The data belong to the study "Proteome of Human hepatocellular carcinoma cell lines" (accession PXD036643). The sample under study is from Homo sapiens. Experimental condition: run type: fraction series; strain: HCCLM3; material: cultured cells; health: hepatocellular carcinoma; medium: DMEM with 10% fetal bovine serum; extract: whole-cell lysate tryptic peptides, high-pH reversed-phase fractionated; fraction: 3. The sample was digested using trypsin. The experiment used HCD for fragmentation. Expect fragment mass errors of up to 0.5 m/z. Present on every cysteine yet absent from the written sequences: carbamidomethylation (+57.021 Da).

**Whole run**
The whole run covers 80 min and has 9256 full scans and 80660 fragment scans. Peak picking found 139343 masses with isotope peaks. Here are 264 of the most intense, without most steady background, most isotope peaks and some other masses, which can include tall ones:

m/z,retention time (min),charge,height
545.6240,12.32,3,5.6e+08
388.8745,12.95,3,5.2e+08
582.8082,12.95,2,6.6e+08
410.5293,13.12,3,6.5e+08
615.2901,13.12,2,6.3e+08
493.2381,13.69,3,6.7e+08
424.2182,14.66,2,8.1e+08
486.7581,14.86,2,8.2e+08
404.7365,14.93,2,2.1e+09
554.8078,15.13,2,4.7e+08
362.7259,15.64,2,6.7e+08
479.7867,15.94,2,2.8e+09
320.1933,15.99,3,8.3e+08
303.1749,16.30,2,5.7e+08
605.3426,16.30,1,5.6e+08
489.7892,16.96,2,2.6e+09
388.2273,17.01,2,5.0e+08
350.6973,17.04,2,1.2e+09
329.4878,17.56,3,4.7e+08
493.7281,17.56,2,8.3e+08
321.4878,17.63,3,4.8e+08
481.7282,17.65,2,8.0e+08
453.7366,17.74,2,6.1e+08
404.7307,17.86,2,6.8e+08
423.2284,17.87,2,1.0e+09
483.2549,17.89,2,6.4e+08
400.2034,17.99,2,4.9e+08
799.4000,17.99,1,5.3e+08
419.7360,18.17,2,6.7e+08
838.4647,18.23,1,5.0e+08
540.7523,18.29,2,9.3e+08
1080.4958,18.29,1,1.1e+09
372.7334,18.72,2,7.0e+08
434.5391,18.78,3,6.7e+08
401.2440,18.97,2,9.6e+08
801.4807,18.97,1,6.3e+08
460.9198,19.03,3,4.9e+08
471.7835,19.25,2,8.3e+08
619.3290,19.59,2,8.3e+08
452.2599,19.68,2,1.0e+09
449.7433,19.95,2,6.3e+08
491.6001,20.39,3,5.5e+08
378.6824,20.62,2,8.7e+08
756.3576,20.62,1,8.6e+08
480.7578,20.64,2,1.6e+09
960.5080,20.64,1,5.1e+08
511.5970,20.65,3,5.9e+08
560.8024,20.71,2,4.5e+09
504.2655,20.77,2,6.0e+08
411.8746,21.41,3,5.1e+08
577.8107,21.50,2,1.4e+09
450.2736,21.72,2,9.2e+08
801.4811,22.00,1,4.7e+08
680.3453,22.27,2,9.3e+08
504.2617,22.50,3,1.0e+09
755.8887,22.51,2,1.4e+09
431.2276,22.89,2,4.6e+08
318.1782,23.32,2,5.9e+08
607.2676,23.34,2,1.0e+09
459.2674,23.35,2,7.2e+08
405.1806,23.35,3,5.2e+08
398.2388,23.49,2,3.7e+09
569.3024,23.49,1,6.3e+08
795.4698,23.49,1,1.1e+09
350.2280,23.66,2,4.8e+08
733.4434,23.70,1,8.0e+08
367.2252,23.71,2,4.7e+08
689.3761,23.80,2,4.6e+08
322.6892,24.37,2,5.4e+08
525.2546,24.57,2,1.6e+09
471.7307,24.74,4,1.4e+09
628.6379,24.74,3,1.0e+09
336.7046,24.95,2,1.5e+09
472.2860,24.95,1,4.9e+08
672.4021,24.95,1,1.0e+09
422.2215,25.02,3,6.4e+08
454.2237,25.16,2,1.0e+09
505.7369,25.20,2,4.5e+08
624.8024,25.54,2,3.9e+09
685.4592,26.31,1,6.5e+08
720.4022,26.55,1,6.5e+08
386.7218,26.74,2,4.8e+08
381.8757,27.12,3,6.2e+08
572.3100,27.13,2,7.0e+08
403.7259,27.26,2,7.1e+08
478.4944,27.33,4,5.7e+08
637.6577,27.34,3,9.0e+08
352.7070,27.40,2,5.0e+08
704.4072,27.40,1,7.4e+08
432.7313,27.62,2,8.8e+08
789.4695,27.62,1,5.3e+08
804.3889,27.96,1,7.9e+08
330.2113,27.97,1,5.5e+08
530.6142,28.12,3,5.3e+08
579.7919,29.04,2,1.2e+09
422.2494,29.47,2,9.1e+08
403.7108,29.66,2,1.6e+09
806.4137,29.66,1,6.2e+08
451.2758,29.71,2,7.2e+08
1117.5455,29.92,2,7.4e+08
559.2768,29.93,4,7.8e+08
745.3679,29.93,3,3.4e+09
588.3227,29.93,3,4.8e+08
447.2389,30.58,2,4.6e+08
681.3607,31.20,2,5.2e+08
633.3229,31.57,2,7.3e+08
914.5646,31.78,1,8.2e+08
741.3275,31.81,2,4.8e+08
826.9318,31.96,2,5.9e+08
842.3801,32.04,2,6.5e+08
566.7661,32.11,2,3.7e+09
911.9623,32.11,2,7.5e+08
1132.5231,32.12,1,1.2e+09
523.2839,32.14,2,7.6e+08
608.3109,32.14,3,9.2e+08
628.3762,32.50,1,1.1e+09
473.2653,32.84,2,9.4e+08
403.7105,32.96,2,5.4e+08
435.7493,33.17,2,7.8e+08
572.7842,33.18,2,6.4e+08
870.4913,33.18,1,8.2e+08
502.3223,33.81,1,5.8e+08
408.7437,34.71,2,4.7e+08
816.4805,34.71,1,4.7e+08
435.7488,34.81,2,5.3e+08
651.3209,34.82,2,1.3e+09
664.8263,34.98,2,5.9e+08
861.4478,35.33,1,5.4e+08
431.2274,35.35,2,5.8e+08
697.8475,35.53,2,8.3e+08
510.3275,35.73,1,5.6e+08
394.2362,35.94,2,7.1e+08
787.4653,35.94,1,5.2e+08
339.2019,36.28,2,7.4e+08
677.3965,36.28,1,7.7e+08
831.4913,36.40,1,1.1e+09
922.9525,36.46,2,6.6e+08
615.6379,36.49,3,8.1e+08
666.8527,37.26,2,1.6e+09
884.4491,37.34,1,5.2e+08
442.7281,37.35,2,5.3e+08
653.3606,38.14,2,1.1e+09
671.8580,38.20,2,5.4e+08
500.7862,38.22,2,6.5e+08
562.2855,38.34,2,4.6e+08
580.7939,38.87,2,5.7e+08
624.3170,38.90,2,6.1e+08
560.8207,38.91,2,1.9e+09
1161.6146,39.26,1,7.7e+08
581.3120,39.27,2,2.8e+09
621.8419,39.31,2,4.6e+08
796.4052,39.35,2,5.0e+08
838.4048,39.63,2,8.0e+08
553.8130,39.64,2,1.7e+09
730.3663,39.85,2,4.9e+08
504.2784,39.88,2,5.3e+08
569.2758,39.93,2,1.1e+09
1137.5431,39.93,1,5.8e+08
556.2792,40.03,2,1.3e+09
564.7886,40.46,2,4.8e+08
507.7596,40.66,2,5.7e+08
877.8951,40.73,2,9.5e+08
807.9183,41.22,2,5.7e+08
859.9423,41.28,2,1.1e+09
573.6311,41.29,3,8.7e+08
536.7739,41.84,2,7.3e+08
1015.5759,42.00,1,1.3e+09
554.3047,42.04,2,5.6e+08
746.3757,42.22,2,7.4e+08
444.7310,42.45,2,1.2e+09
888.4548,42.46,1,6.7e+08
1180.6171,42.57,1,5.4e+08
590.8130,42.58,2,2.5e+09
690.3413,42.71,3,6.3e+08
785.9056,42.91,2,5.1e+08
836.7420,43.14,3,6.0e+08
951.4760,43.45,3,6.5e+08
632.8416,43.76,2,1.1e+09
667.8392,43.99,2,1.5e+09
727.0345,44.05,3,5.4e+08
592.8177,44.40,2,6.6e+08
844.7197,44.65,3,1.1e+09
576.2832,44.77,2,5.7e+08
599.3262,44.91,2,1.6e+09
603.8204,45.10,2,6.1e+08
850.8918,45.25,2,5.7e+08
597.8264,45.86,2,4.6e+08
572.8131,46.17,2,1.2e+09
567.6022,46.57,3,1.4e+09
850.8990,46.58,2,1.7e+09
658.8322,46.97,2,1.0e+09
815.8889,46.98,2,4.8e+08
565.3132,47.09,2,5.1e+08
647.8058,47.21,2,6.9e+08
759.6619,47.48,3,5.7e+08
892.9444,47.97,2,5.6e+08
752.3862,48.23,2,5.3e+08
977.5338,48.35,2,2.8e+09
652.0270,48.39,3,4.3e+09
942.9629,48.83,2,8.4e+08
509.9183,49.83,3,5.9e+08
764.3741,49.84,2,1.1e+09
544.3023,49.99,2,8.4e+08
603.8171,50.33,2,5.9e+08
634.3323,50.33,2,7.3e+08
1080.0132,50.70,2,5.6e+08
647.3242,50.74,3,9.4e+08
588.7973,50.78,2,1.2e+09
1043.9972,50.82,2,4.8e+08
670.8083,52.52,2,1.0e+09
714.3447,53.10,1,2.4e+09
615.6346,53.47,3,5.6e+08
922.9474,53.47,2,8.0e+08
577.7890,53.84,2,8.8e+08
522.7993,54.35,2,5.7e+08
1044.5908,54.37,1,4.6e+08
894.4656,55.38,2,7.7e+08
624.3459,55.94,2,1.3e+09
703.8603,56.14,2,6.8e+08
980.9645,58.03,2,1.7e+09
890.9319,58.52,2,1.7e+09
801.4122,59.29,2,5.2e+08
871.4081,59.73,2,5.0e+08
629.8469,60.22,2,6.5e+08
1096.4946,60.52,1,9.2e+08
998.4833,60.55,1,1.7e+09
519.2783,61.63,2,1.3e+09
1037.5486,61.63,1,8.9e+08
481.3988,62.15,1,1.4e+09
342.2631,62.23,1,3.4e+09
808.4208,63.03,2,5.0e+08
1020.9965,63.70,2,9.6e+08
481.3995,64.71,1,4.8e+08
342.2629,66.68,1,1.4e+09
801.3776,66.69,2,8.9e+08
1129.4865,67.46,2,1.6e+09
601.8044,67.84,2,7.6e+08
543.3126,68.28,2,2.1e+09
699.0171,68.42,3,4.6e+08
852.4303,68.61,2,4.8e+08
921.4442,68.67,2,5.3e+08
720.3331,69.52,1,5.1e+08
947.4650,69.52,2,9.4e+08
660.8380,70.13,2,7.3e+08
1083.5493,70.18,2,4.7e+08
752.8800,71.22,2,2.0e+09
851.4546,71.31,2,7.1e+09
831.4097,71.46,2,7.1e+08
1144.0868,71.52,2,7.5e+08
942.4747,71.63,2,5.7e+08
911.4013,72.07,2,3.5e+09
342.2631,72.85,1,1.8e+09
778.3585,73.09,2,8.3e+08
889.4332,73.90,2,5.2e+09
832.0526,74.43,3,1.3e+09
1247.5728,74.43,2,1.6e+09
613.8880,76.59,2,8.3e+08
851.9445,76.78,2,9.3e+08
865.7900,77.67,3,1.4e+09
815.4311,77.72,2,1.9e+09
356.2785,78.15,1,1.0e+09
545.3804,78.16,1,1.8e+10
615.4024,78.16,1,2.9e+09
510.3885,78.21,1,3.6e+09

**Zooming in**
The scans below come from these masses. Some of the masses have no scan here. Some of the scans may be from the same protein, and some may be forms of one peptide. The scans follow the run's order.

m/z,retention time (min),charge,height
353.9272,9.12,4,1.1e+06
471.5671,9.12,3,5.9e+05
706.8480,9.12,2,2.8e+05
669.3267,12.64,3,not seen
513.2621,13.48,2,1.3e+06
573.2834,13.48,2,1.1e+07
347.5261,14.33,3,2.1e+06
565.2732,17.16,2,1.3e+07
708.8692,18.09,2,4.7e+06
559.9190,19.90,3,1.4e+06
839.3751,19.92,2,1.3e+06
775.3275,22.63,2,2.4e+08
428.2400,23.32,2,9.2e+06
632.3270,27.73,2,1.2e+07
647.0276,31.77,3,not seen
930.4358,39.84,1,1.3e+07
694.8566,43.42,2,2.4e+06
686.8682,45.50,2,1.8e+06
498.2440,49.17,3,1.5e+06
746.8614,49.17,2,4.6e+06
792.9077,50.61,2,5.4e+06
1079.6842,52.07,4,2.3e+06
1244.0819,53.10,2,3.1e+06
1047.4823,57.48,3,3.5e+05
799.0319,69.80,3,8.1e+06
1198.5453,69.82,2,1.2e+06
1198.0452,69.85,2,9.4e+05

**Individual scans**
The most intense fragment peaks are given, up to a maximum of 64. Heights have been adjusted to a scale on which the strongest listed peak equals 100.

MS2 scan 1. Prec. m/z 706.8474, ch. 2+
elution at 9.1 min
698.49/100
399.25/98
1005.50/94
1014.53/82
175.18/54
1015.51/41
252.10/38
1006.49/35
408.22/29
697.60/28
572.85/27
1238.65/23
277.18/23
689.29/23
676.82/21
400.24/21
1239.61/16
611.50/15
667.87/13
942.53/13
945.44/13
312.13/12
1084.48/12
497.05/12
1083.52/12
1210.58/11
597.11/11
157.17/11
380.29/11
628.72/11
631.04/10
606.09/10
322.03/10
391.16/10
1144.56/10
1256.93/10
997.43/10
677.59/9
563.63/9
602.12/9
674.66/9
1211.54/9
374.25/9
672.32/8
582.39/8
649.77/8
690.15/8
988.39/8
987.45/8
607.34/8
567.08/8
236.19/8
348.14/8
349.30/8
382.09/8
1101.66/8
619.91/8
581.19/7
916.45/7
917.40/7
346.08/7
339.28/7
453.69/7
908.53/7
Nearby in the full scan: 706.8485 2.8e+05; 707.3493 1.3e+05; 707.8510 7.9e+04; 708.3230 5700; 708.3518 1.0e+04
Candidate: NHRPGSHLDSHR
Chance of being right: 99%
Peak assignments: 157.17 = y(1)-H2O; 175.18 = y(1); 252.10 = b(2); 312.13 = y(2); 380.29 = a(3); 382.09 = y(3)-NH3; 391.16 = b(3)-NH3; 399.25 = y(3); 400.24 = y(3) iso1; 408.22 = b(3); 581.19 = y(10)++; 619.91 = b(11)++; 649.77 = y(11)++; 908.53 = y(8); 987.45 = y(9)-H2O; 997.43 = b(9)-NH3; 1005.50 = y(9); 1006.49 = y(9) iso1; 1014.53 = b(9); 1015.51 = b(9) iso1; 1083.52 = b(10)-H2O; 1084.48 = b(10)-NH3; 1101.66 = b(10); 1144.56 = y(10)-NH3; 1210.58 = a(11); 1238.65 = b(11); 1239.61 = b(11) iso1

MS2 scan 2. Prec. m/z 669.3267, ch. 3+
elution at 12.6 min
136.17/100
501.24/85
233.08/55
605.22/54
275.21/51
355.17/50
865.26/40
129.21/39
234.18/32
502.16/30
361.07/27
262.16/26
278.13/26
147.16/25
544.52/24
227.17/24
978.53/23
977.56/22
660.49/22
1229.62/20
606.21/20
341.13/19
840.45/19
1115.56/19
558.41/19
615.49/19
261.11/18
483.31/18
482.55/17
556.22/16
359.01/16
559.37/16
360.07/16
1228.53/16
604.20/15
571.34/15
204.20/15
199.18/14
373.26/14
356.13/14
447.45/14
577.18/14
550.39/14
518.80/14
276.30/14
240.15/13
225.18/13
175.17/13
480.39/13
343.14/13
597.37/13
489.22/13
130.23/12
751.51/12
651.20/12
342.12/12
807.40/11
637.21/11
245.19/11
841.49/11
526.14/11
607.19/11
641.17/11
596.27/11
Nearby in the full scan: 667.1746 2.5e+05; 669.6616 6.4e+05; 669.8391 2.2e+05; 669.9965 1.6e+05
Candidate: YNPTSHHTTTDHIPEKK
Chance of being right: 90%
Peak assignments: 129.21 = y(1)-H2O; 136.17 = Y immonium; 147.16 = y(1); 261.11 = b(2)-NH3; 275.21 = y(2); 278.13 = b(2); 483.31 = y(4)-H2O; 501.24 = y(4); 502.16 = y(4) iso1; 597.37 = y(5)-NH3; 751.51 = y(6); 865.26 = y(15)++

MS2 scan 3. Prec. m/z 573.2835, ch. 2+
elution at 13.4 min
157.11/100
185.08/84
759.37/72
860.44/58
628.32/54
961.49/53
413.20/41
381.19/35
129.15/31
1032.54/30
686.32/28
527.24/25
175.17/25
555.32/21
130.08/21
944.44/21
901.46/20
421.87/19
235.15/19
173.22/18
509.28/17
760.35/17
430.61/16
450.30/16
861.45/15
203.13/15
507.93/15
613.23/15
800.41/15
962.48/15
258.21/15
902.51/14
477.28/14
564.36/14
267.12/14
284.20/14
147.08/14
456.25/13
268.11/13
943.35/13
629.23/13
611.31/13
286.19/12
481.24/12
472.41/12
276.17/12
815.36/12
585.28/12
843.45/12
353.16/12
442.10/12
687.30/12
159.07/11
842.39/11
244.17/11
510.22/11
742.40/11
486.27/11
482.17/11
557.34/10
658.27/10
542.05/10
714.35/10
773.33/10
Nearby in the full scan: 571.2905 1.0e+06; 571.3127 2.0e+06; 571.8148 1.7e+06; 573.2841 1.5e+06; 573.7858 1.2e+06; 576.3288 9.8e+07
Candidate: LATTMTNHEK
Chance of being right: 99%
Peak assignments: 129.15 = y(1)-H2O; 147.08 = y(1); 157.11 = a(2); 185.08 = b(2); 258.21 = a(3); 276.17 = y(2); 286.19 = b(3); 413.20 = y(3); 481.24 = y(8)++; 509.28 = y(4)-H2O; 527.24 = y(4); 564.36 = prec-H2O++; 611.31 = y(5)-NH3; 628.32 = y(5); 629.23 = y(5) iso1; 759.37 = y(6); 760.35 = y(6) iso1; 860.44 = y(7); 861.45 = y(7) iso1; 944.44 = y(8)-NH3; 961.49 = y(8); 962.48 = y(8) iso1; 1032.54 = y(9)

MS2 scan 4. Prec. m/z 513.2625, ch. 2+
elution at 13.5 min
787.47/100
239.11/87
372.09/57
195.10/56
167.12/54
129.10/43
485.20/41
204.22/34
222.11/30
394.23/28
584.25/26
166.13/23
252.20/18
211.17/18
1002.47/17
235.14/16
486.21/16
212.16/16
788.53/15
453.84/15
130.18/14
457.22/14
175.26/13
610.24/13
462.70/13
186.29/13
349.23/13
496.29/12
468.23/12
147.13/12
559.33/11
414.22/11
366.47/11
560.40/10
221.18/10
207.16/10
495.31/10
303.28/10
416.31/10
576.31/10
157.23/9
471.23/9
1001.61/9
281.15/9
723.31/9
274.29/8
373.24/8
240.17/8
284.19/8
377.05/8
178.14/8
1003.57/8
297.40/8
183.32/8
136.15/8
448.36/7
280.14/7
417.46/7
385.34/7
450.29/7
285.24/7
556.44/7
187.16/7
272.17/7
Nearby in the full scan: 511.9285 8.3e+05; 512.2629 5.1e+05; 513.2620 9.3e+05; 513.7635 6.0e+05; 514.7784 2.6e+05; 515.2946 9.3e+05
Candidate: THPNCIVGK
Chance of being right: 99%
Peak assignments: 129.10 = y(1)-H2O; 147.13 = y(1); 204.22 = y(2); 211.17 = a(2); 221.18 = b(2)-H2O; 239.11 = b(2); 303.28 = y(3); 394.23 = y(7)++; 416.31 = y(4); 450.29 = b(4); 462.70 = y(8)++; 559.33 = y(5)-NH3; 576.31 = y(5); 610.24 = b(5); 723.31 = b(6); 787.47 = y(7); 788.53 = y(7) iso1

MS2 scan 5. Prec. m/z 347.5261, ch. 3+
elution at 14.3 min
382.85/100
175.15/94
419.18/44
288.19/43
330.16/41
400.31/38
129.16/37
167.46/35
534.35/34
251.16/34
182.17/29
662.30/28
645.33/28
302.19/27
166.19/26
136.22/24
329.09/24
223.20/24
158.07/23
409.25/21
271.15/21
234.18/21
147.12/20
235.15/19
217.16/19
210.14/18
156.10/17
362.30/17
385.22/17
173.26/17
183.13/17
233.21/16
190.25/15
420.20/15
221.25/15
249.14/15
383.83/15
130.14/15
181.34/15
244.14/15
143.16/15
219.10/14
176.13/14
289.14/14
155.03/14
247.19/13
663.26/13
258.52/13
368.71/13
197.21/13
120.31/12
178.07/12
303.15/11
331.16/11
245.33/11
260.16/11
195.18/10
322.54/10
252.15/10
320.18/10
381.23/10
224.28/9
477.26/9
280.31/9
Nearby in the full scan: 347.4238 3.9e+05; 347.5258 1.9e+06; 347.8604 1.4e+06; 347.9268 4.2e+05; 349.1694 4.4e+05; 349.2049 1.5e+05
Candidate: KIHQDMIR
Chance of being right: 99%
Peak assignments: 158.07 = y(1)-NH3; 175.15 = y(1); 190.25 = b(3)++; 271.15 = y(2)-NH3; 288.19 = y(2); 400.31 = y(6)++; 419.18 = y(3); 420.20 = y(3) iso1; 534.35 = y(4); 662.30 = y(5); 663.26 = y(5) iso1

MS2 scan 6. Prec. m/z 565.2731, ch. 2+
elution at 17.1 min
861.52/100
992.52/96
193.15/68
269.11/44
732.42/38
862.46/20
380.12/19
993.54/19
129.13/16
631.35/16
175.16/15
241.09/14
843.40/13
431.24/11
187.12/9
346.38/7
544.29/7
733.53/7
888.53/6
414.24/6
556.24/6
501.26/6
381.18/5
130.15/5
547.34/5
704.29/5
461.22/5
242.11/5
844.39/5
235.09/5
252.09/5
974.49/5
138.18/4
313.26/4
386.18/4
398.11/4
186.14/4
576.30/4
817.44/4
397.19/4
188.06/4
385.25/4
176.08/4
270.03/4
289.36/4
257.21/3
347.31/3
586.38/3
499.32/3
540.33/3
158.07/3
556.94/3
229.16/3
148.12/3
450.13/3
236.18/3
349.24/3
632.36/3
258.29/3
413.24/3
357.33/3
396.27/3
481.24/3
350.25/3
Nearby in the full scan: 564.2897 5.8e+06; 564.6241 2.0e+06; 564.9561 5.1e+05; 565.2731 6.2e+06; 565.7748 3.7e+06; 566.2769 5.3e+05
Candidate: HMETSLGQAR
Chance of being right: 99%
Peak assignments: 158.07 = y(1)-NH3; 175.16 = y(1); 229.16 = y(2)-NH3; 241.09 = a(2); 269.11 = b(2); 380.12 = b(3)-H2O; 398.11 = b(3); 413.24 = y(4)-H2O; 414.24 = y(4)-NH3; 431.24 = y(4); 481.24 = b(4)-H2O; 499.32 = b(4); 544.29 = y(5); 586.38 = b(5); 631.35 = y(6); 632.36 = y(6) iso1; 732.42 = y(7); 733.53 = y(7) iso1; 843.40 = y(8)-H2O; 861.52 = y(8); 862.46 = y(8) iso1; 974.49 = y(9)-H2O; 992.52 = y(9); 993.54 = y(9) iso1

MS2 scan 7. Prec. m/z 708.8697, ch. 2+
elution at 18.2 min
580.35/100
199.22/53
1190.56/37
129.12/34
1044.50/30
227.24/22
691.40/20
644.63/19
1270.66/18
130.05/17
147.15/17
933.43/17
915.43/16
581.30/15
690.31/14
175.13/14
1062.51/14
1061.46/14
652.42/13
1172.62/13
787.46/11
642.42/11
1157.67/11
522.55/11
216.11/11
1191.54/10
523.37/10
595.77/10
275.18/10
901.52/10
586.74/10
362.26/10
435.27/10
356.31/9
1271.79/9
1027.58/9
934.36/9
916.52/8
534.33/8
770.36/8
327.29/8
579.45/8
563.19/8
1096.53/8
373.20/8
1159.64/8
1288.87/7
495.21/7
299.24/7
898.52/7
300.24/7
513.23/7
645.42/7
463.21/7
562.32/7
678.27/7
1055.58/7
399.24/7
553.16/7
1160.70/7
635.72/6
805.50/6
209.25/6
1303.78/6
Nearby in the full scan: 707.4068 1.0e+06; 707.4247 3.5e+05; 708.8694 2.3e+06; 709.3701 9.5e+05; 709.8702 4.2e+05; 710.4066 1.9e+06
Candidate: EKDEREEQLIK
Chance of being right: 99%
Peak assignments: 129.12 = y(1)-H2O; 147.15 = y(1); 356.31 = b(3)-NH3 or y(3)-NH3; 579.45 = b(9)++; 580.35 = y(9)++; 644.63 = y(10)++; 770.36 = b(6)-NH3; 787.46 = b(6); 915.43 = y(7); 1027.58 = y(8)-NH3 or b(8)-NH3; 1044.50 = b(8) or y(8); 1157.67 = b(9); 1159.64 = y(9); 1160.70 = y(9) iso1; 1270.66 = b(10); 1271.79 = b(10) iso1

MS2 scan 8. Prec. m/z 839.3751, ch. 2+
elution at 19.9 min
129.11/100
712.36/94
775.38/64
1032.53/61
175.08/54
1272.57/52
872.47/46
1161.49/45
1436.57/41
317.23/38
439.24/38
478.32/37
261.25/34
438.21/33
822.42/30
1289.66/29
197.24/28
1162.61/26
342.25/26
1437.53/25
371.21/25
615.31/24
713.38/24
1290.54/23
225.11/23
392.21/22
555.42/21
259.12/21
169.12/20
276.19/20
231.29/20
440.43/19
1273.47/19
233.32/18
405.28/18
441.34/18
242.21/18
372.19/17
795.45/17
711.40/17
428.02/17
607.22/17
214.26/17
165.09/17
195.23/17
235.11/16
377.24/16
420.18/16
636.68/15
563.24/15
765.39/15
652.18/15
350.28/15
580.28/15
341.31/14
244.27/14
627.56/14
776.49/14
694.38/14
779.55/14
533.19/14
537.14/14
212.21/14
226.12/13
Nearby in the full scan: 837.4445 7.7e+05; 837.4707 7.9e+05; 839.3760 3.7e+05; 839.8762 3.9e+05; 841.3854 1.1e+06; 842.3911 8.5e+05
Candidate: KLFQECCPHSTDR
Chance of being right: 99%
Peak assignments: 175.08 = y(1); 214.26 = a(2); 225.11 = b(2)-NH3; 242.21 = b(2); 371.21 = b(3)-H2O; 478.32 = y(4); 615.31 = y(5); 694.38 = y(6)-H2O; 712.36 = y(6); 713.38 = y(6) iso1; 775.38 = y(12)++; 872.47 = y(7); 1032.53 = y(8); 1161.49 = y(9); 1162.61 = y(9) iso1; 1289.66 = y(10); 1290.54 = y(10) iso1; 1436.57 = y(11); 1437.53 = y(11) iso1

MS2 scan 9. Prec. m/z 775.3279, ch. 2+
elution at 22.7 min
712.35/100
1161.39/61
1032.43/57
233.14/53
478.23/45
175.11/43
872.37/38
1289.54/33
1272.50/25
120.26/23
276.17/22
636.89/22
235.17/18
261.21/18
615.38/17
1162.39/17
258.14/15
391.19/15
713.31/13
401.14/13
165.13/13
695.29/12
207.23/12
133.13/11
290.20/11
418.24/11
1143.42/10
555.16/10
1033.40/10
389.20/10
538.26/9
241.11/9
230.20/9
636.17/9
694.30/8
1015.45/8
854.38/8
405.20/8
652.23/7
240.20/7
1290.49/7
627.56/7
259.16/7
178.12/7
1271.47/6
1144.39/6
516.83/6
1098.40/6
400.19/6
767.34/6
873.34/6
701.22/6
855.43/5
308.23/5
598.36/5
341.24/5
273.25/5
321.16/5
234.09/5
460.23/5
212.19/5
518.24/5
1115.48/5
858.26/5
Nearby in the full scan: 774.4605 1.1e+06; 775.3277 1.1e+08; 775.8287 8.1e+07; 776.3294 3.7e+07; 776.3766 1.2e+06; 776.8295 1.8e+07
Compared with scan 8, this peptide measures about 128.09 Da lighter. The peaks in common include that scan's y(1), y(4), y(5), y(6), y(7), y(8), y(9) and y(10).
Candidate: LFQECCPHSTDR
Chance of being right: 99%
Peak assignments: 120.26 = F immonium; 175.11 = y(1); 233.14 = a(2); 261.21 = b(2); 273.25 = y(2)-NH3; 290.20 = y(2); 389.20 = b(3); 391.19 = y(3); 460.23 = y(4)-H2O; 478.23 = y(4); 516.83 = y(8)++; 518.24 = b(4); 598.36 = y(5)-NH3; 615.38 = y(5); 694.30 = y(6)-H2O; 695.29 = y(6)-NH3; 712.35 = y(6); 713.31 = y(6) iso1; 854.38 = y(7)-H2O; 872.37 = y(7); 873.34 = y(7) iso1; 1015.45 = y(8)-NH3; 1032.43 = y(8); 1033.40 = y(8) iso1; 1143.42 = y(9)-H2O; 1161.39 = y(9); 1162.39 = y(9) iso1; 1271.47 = y(10)-H2O; 1272.50 = y(10)-NH3; 1289.54 = y(10); 1290.49 = y(10) iso1

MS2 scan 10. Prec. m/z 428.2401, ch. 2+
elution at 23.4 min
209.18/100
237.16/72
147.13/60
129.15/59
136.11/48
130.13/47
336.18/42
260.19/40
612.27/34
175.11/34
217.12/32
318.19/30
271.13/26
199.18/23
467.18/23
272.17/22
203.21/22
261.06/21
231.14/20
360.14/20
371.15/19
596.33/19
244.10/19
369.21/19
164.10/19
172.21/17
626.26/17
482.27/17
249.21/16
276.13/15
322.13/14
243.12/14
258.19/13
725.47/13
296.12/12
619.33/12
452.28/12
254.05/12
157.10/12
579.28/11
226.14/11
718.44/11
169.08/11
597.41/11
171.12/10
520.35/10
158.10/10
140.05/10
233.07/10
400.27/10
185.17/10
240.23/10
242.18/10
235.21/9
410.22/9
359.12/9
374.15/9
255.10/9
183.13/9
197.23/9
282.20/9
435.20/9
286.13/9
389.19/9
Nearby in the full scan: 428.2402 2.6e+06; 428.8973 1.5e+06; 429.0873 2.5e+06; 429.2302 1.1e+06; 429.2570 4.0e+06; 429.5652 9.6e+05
Candidate: HVVMELK
Chance of being right: 99%
Peak assignments: 129.15 = y(1)-H2O; 147.13 = y(1); 209.18 = a(2); 237.16 = b(2); 242.18 = y(2)-H2O; 260.19 = y(2); 318.19 = b(3)-H2O; 336.18 = b(3); 389.19 = y(3); 467.18 = b(4); 520.35 = y(4); 596.33 = b(5); 619.33 = y(5); 718.44 = y(6)

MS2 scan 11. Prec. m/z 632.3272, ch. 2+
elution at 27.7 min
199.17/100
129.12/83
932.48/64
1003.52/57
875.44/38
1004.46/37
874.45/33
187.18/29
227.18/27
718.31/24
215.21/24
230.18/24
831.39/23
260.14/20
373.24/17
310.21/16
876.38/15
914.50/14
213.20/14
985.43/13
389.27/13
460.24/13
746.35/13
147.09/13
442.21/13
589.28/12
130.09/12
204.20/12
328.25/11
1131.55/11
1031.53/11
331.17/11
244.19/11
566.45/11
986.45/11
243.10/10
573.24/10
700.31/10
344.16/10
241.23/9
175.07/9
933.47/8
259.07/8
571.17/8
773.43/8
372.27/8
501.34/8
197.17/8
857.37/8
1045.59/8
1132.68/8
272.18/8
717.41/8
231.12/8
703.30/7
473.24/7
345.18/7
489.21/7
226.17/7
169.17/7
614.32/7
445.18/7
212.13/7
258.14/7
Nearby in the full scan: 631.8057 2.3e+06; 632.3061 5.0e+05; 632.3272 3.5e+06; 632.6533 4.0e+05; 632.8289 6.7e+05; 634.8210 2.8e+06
Candidate: no reliable match

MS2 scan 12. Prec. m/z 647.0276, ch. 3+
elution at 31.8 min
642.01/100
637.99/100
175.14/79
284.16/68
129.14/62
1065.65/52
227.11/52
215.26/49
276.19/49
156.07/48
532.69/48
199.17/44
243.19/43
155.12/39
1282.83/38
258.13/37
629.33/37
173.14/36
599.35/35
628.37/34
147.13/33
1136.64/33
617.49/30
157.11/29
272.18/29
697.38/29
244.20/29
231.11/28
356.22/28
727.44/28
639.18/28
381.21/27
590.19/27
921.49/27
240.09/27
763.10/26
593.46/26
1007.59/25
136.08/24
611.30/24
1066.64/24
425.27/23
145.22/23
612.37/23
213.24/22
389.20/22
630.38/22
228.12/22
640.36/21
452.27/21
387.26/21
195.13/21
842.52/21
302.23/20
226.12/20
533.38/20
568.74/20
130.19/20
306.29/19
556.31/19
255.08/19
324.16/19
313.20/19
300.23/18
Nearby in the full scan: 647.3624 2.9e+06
Candidate: ATEIIEPSKQDKPLIEK
Chance of being right: 99%
Peak assignments: 129.14 = y(1)-H2O; 145.22 = a(2); 147.13 = y(1); 155.12 = b(2)-H2O; 173.14 = b(2); 195.13 = y(3)++; 258.13 = y(2)-H2O; 276.19 = y(2); 284.16 = b(3)-H2O; 300.23 = y(5)++; 302.23 = b(3); 387.26 = a(4); 389.20 = y(3); 593.46 = y(10)++; 599.35 = y(5); 642.01 = y(11)++; 697.38 = y(12)-H2O++; 727.44 = y(6); 763.10 = y(13)++; 842.52 = y(7); 1282.83 = y(11)

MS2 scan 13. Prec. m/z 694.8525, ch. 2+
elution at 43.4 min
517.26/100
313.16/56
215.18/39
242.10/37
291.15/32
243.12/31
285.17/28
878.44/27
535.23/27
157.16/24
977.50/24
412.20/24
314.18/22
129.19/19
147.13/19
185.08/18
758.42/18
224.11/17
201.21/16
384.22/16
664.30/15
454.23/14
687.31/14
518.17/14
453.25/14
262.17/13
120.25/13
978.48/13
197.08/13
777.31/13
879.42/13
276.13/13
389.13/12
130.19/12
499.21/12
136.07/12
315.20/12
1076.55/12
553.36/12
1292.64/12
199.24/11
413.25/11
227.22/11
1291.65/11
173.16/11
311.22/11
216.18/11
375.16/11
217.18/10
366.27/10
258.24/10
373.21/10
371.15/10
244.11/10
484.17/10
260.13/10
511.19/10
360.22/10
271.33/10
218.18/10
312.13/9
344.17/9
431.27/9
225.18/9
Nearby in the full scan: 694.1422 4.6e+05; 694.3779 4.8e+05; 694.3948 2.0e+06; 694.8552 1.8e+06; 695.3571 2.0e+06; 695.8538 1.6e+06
Candidate: PSGAVVTLECVEK
Chance of being right: 90%
Peak assignments: 129.19 = y(1)-H2O; 147.13 = y(1); 157.16 = a(2); 185.08 = b(2); 224.11 = b(3)-H2O; 242.10 = b(3); 276.13 = y(2); 285.17 = a(4); 313.16 = b(4); 375.16 = y(3); 384.22 = a(5); 412.20 = b(5); 511.19 = b(6); 517.26 = y(4)-H2O; 518.17 = y(4)-H2O iso1; 535.23 = y(4); 664.30 = y(5); 777.31 = y(6); 878.44 = y(7); 879.42 = y(7) iso1; 977.50 = y(8); 978.48 = y(8) iso1; 1076.55 = y(9); 1291.65 = y(12)

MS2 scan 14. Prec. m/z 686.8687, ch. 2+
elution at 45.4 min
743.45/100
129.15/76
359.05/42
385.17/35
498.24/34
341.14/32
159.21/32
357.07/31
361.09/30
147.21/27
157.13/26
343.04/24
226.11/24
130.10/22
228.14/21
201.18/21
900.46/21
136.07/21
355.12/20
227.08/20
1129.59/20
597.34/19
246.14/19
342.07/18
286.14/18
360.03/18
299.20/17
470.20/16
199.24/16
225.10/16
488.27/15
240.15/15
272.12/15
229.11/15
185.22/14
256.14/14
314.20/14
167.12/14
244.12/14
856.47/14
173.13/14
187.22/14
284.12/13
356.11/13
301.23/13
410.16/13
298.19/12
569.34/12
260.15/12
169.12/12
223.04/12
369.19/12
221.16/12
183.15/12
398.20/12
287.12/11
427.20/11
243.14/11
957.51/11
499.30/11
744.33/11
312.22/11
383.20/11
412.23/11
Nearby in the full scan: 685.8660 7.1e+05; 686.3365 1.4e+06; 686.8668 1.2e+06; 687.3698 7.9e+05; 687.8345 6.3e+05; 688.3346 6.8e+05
Candidate: GSVGDTIPSAELVK
Chance of being right: 99%
Peak assignments: 129.15 = y(1)-H2O; 147.21 = y(1); 226.11 = b(3)-H2O; 228.14 = y(2)-H2O; 244.12 = b(3); 246.14 = y(2); 301.23 = b(4); 341.14 = y(3)-H2O; 359.05 = y(3); 398.20 = b(5)-H2O; 488.27 = y(4); 743.45 = y(7); 744.33 = y(7) iso1; 856.47 = y(8); 957.51 = y(9); 1129.59 = y(11)

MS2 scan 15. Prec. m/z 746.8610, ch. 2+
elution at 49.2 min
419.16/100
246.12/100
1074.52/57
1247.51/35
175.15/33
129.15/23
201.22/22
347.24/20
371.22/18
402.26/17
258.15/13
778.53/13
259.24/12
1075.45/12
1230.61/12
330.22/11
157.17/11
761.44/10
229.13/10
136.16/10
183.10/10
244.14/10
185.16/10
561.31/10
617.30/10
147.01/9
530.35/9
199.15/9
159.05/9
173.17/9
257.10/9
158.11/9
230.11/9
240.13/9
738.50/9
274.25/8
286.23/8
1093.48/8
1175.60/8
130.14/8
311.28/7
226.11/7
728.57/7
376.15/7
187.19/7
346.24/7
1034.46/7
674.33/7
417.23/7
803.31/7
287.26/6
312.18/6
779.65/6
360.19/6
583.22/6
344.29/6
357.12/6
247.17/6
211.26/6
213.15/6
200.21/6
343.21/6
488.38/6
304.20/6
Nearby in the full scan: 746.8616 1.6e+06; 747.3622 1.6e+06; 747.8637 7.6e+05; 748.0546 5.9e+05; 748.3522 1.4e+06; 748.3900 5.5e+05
Candidate: RFDPTWESLDAR
Chance of being right: 99%
Peak assignments: 129.15 = a(1); 157.17 = y(1)-H2O; 159.05 = W immonium; 175.15 = y(1); 229.13 = y(2)-NH3; 246.12 = y(2); 286.23 = b(2)-H2O; 304.20 = b(2); 343.21 = y(3)-H2O; 344.29 = y(3)-NH3; 402.26 = b(3)-NH3 or b(6)++; 419.16 = b(3); 488.38 = a(4); 561.31 = y(5); 617.30 = b(5); 803.31 = b(6); 1074.52 = y(9); 1075.45 = y(9) iso1; 1230.61 = b(10)-NH3; 1247.51 = b(10)

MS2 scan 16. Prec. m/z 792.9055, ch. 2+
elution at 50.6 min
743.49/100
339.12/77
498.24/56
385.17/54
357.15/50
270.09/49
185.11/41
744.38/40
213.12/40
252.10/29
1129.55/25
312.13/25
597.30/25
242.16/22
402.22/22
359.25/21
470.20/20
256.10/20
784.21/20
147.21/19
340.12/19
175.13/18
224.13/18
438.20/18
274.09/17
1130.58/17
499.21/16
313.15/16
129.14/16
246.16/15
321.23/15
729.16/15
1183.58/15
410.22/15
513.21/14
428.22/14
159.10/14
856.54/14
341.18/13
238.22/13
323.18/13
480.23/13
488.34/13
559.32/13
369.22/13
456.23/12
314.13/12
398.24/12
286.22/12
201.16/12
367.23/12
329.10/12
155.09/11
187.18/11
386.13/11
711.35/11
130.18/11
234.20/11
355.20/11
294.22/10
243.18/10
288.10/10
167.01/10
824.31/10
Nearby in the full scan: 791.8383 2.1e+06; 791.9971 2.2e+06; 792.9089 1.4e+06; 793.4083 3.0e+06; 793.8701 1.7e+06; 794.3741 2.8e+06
Relative to scan 14, the neutral mass is about 212.07 Da heavier. Shared peaks include that scan's y(1), y(2), y(3), y(4), y(7), y(8) and y(11). Shifted by that mass: scan 14's b(3) to 456.23 (b(5) here), b(4) to 513.21 (b(6) here).
Candidate: DPGSVGDTIPSAELVK
Chance of being right: 99%
Peak assignments: 129.14 = y(1)-H2O; 147.21 = y(1); 185.11 = a(2); 213.12 = b(2); 242.16 = a(3); 246.16 = y(2); 252.10 = b(3)-H2O; 270.09 = b(3); 329.10 = a(4); 339.12 = b(4)-H2O; 357.15 = b(4); 359.25 = y(3); 428.22 = a(5); 438.20 = b(5)-H2O; 456.23 = b(5); 488.34 = y(4); 513.21 = b(6); 559.32 = y(5); 711.35 = b(8)-H2O; 743.49 = y(7); 744.38 = y(7) iso1; 784.21 = prec-H2O++; 824.31 = b(9)-H2O; 856.54 = y(8); 1129.55 = y(11); 1130.58 = y(11) iso1

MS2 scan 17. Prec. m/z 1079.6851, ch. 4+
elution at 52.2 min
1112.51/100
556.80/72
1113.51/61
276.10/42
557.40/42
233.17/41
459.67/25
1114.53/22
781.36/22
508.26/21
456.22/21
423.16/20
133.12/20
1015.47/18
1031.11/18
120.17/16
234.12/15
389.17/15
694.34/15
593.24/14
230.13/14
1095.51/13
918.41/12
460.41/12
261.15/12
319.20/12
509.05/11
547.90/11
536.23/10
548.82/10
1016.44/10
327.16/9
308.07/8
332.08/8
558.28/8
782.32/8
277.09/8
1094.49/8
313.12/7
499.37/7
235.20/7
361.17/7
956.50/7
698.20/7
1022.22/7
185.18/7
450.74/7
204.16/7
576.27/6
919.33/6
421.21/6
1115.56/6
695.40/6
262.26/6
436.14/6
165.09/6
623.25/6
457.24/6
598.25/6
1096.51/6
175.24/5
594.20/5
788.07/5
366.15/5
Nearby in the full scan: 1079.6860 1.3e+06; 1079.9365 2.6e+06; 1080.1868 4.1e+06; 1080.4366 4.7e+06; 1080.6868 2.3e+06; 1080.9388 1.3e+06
Candidate: LFCDICDCFDLHDTEDCPTQAQMSEDPPHSTHHGSR
Chance of being right: 90%
Peak assignments: 120.17 = F immonium; 175.24 = y(1); 233.17 = a(2); 261.15 = b(2); 319.20 = y(3); 421.21 = b(3); 456.22 = y(4); 457.24 = y(4) iso1; 459.67 = y(8)++; 508.26 = y(9)++ or a(4); 536.23 = b(4); 556.80 = y(10)++; 576.27 = y(5)-NH3; 593.24 = y(5); 594.20 = y(5) iso1; 694.34 = y(6); 695.40 = y(6) iso1; 781.36 = y(7); 782.32 = y(7) iso1; 788.07 = y(14)++; 918.41 = y(8); 919.33 = y(8) iso1; 1015.47 = y(9); 1016.44 = y(9) iso1; 1094.49 = y(10)-H2O; 1095.51 = y(10)-NH3; 1096.51 = y(10)-NH3 iso1; 1112.51 = y(10); 1113.51 = y(10) iso1

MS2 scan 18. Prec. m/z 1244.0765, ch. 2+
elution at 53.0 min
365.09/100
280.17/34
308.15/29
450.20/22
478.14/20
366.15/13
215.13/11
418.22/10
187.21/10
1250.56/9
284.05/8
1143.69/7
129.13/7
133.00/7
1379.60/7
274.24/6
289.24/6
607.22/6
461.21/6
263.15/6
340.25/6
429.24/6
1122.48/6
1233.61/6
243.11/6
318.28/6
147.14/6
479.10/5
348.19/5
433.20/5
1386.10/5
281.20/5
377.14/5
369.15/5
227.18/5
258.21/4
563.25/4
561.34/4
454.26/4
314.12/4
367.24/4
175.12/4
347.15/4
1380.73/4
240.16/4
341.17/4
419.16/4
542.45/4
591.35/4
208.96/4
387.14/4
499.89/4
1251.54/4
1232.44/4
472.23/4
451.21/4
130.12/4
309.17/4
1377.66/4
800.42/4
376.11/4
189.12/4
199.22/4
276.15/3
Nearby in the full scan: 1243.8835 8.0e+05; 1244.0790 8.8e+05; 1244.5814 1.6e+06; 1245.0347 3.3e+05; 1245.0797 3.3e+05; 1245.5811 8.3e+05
Candidate: CFGLIESSTLEQTREETETEK
Chance of being right: 99%
Peak assignments: 129.13 = y(1)-H2O; 133.00 = a(1); 147.14 = y(1); 258.21 = y(2)-H2O; 276.15 = y(2); 280.17 = a(2); 308.15 = b(2); 347.15 = b(3)-H2O; 365.09 = b(3); 366.15 = b(3) iso1; 377.14 = y(3); 450.20 = a(4); 478.14 = b(4); 479.10 = b(4) iso1; 563.25 = a(5); 591.35 = b(5); 607.22 = y(5); 1122.48 = y(9); 1233.61 = y(10)-NH3; 1250.56 = y(10); 1251.54 = y(10) iso1; 1379.60 = y(11); 1380.73 = y(11) iso1

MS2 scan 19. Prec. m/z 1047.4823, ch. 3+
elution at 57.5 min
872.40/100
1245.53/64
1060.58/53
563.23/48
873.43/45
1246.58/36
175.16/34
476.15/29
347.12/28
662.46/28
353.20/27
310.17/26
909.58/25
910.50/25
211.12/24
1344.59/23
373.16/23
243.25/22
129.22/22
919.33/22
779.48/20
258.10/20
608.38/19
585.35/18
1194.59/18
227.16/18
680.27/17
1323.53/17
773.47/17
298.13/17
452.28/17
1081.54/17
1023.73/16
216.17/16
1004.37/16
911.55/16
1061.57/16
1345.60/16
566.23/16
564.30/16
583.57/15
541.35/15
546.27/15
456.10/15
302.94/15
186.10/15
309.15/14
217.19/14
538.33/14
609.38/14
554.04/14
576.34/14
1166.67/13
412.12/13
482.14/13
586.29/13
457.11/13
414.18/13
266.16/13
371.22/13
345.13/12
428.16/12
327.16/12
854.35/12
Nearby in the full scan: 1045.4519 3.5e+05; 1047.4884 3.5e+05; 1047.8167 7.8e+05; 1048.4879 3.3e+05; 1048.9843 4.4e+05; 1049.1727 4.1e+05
Candidate: SQHVNGGVMNGLEQSEEVGQGMPLVSEGDR
Chance of being right: 99%
Peak assignments: 175.16 = y(1); 216.17 = b(2); 347.12 = y(3); 353.20 = b(3); 452.28 = b(4); 476.15 = y(4); 538.33 = a(5); 541.35 = b(11)++; 546.27 = y(5)-NH3; 563.23 = y(5); 564.30 = y(5) iso1; 566.23 = b(5); 662.46 = y(6) or b(13)++; 680.27 = b(7); 779.48 = b(8); 872.40 = y(8); 873.43 = y(8) iso1; 909.58 = y(17)++; 1060.58 = y(10); 1061.57 = y(10) iso1; 1081.54 = b(11); 1194.59 = b(12); 1245.53 = y(12); 1246.58 = y(12) iso1; 1323.53 = b(13); 1344.59 = y(13); 1345.60 = y(13) iso1

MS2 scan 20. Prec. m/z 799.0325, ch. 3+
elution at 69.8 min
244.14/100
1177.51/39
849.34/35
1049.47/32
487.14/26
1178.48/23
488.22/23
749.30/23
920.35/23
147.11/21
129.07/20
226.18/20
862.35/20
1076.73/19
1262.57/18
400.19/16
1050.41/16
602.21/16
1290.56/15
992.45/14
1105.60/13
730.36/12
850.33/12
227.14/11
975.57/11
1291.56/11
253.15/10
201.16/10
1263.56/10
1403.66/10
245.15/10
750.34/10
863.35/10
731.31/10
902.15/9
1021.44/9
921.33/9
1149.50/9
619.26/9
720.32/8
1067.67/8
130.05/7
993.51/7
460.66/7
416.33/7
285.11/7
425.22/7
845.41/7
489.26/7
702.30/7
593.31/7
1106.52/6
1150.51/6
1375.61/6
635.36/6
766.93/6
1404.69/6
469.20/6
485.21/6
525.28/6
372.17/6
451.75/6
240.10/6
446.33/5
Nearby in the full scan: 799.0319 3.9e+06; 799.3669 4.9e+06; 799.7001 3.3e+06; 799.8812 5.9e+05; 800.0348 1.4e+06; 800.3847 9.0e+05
Candidate: SREDMTEAEQIIFDHFSDPK
Chance of being right: 99%
Peak assignments: 129.07 = y(1)-H2O; 147.11 = y(1); 226.18 = b(2)-H2O or y(2)-H2O; 244.14 = y(2) or b(2); 425.22 = b(7)++; 446.33 = y(4); 460.66 = b(8)++; 525.28 = b(9)++; 593.31 = y(5); 602.21 = b(5)-NH3; 619.26 = b(5); 720.32 = b(6); 730.36 = y(6); 766.93 = b(13)-H2O++; 845.41 = y(7); 849.34 = b(7); 850.33 = b(7) iso1; 902.15 = b(15)++; 920.35 = b(8); 921.33 = b(8) iso1; 975.57 = b(16)++; 992.45 = y(8); 993.51 = y(8) iso1; 1021.44 = a(9); 1049.47 = b(9); 1050.41 = b(9) iso1; 1067.67 = b(18)-H2O++ or y(18)-H2O++; 1076.73 = y(18)++ or b(18)++; 1105.60 = y(9); 1106.52 = y(9) iso1; 1177.51 = b(10); 1178.48 = b(10) iso1; 1290.56 = b(11); 1291.56 = b(11) iso1; 1403.66 = b(12); 1404.69 = b(12) iso1

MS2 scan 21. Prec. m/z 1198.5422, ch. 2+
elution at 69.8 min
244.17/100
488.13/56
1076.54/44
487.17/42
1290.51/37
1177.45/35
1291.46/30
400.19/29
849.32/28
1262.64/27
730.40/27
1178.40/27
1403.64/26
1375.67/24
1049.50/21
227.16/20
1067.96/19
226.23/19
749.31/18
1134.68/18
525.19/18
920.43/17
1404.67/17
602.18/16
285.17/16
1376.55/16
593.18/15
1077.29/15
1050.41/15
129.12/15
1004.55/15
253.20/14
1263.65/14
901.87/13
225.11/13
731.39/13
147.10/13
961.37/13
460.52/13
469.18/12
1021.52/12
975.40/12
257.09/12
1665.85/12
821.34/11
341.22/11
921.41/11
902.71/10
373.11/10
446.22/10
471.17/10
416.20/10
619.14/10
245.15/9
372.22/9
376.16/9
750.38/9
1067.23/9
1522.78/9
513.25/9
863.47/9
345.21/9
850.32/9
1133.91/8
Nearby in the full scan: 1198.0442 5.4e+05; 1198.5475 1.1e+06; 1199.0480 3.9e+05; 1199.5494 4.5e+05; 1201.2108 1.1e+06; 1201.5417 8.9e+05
Candidate: SREDMTEAEQIIFDHFSDPK selected as M+1
Chance of being right: 99%
Peak assignments: 129.12 = y(1)-H2O; 147.10 = y(1); 226.23 = y(2)-H2O or b(2)-H2O; 227.16 = y(2)-NH3 or b(2)-NH3; 244.17 = y(2) or b(2); 341.22 = y(3)-H2O; 345.21 = a(3); 373.11 = b(3); 446.22 = y(4); 471.17 = b(4)-NH3; 488.13 = b(4); 593.18 = y(5); 602.18 = b(5)-NH3; 619.14 = b(5); 730.40 = y(6); 731.39 = y(6) iso1; 821.34 = a(7); 849.32 = b(7); 850.32 = b(7) iso1; 901.87 = b(15)++; 920.43 = b(8); 921.41 = b(8) iso1; 975.40 = y(8)-NH3 or b(16)++; 1021.52 = a(9); 1049.50 = b(9); 1050.41 = b(9) iso1; 1076.54 = y(18)++ or b(18)++; 1177.45 = b(10); 1178.40 = b(10) iso1; 1290.51 = b(11); 1291.46 = b(11) iso1; 1375.67 = a(12); 1403.64 = b(12); 1404.67 = b(12) iso1; 1665.85 = b(14)

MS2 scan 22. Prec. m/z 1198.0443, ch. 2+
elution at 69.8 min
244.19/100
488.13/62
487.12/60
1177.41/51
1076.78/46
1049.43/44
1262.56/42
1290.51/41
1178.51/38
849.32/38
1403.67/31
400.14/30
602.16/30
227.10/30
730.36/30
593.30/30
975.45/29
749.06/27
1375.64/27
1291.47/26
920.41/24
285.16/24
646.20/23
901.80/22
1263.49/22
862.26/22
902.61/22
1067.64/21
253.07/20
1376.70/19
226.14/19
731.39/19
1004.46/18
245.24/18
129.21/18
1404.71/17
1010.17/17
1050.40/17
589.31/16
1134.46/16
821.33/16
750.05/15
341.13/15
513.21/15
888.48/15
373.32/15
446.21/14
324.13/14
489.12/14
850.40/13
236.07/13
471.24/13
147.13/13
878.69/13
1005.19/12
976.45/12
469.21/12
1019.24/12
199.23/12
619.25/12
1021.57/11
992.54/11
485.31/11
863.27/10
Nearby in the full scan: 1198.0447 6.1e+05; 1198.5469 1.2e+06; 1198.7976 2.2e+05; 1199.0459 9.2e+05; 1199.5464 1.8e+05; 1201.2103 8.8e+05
The same neutral mass as scan 20, in a different charge state and at about the same time. Shared peaks include scan 20's b(10), b(11), b(12), y(1), y(4), y(5), y(6) and y(8).
Candidate: SREDMTEAEQIIFDHFSDPK
Chance of being right: 99%
Peak assignments: 129.21 = y(1)-H2O; 147.13 = y(1); 226.14 = b(2)-H2O or y(2)-H2O; 227.10 = b(2)-NH3 or y(2)-NH3; 244.19 = y(2) or b(2); 373.32 = b(3); 446.21 = y(4); 471.24 = b(4)-NH3; 488.13 = b(4); 489.12 = b(4) iso1; 589.31 = b(10)++; 593.30 = y(5); 602.16 = b(5)-NH3; 619.25 = b(5); 730.36 = y(6); 821.33 = a(7); 849.32 = b(7); 850.40 = b(7) iso1; 920.41 = b(8); 975.45 = y(8)-NH3 or b(16)++; 992.54 = y(8); 1049.43 = b(9); 1050.40 = b(9) iso1; 1067.64 = y(18)-H2O++ or b(18)-H2O++; 1076.78 = y(18)++ or b(18)++; 1177.41 = b(10); 1178.51 = b(10) iso1; 1290.51 = b(11); 1291.47 = b(11) iso1; 1375.64 = a(12); 1403.67 = b(12); 1404.71 = b(12) iso1

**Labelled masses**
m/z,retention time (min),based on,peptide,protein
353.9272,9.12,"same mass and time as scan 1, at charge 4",NHRPGSHLDSHR,DBN1
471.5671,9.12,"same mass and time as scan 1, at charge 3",NHRPGSHLDSHR,DBN1
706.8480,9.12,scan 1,NHRPGSHLDSHR,DBN1
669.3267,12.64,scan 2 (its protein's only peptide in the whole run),YNPTSHHTTTDHIPEKK,ING3 (rests on one peptide)
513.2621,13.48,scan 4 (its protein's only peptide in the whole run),THPNCIVGK,PIKFYVE (rests on one peptide)
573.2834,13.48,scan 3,LATTMTNHEK,ABCG2
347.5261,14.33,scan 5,KIHQDMIR,PSME4
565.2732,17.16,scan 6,HMETSLGQAR,NES
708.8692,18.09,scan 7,EKDEREEQLIK,CLIP1
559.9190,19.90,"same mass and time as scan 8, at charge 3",KLFQECCPHSTDR,HNRNPK
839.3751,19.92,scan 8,KLFQECCPHSTDR,HNRNPK
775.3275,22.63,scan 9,LFQECCPHSTDR,HNRNPK
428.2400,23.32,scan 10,HVVMELK,KNTC1
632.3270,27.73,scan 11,unassigned,-
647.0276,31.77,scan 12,ATEIIEPSKQDKPLIEK,ABCG2
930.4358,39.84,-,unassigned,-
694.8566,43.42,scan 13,PSGAVVTLECVEK,NOSIP
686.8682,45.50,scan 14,GSVGDTIPSAELVK,PSME4
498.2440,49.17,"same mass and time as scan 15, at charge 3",RFDPTWESLDAR,FUCA2
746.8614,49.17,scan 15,RFDPTWESLDAR,FUCA2
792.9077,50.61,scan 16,DPGSVGDTIPSAELVK,PSME4
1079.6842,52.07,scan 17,LFCDICDCFDLHDTEDCPTQAQMSEDPPHSTHHGSR,CLIP1
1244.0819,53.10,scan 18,CFGLIESSTLEQTREETETEK,PSME4
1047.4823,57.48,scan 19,SQHVNGGVMNGLEQSEEVGQGMPLVSEGDR,NES
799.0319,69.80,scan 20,SREDMTEAEQIIFDHFSDPK,PSME4
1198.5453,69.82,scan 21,SREDMTEAEQIIFDHFSDPK selected as M+1,PSME4
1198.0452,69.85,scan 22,SREDMTEAEQIIFDHFSDPK,PSME4

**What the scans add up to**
- Scans 3 and 12: 2 peptides of Broad substrate specificity ATP-binding cassette transporter ABCG2 (ABCG2, Q9UNQ0). These scans cover residues 148-157 and 315-331 of its 655 residues.
- Scans 5, 14, 16, 18, 20, 21 and 22: 5 peptides of Proteasome activator complex subunit 4 (PSME4, Q14997). These scans cover residues 554-574, 962-969, 1298-1317 and 1743-1758 of its 1843 residues.
- Scans 6 and 19: 2 peptides of Nestin (NES, P48681). These scans cover residues 199-208 and 1546-1575 of its 1621 residues.
- Scans 7 and 17: 2 peptides of CAP-Gly domain-containing linker protein 1 (CLIP1, P30622). These scans cover residues 911-921 and 1377-1412 of its 1438 residues.
- Scans 8 and 9: 2 peptides of Heterogeneous nuclear ribonucleoprotein K (HNRNPK, P61978). These scans cover residues 179-191 of its 463 residues.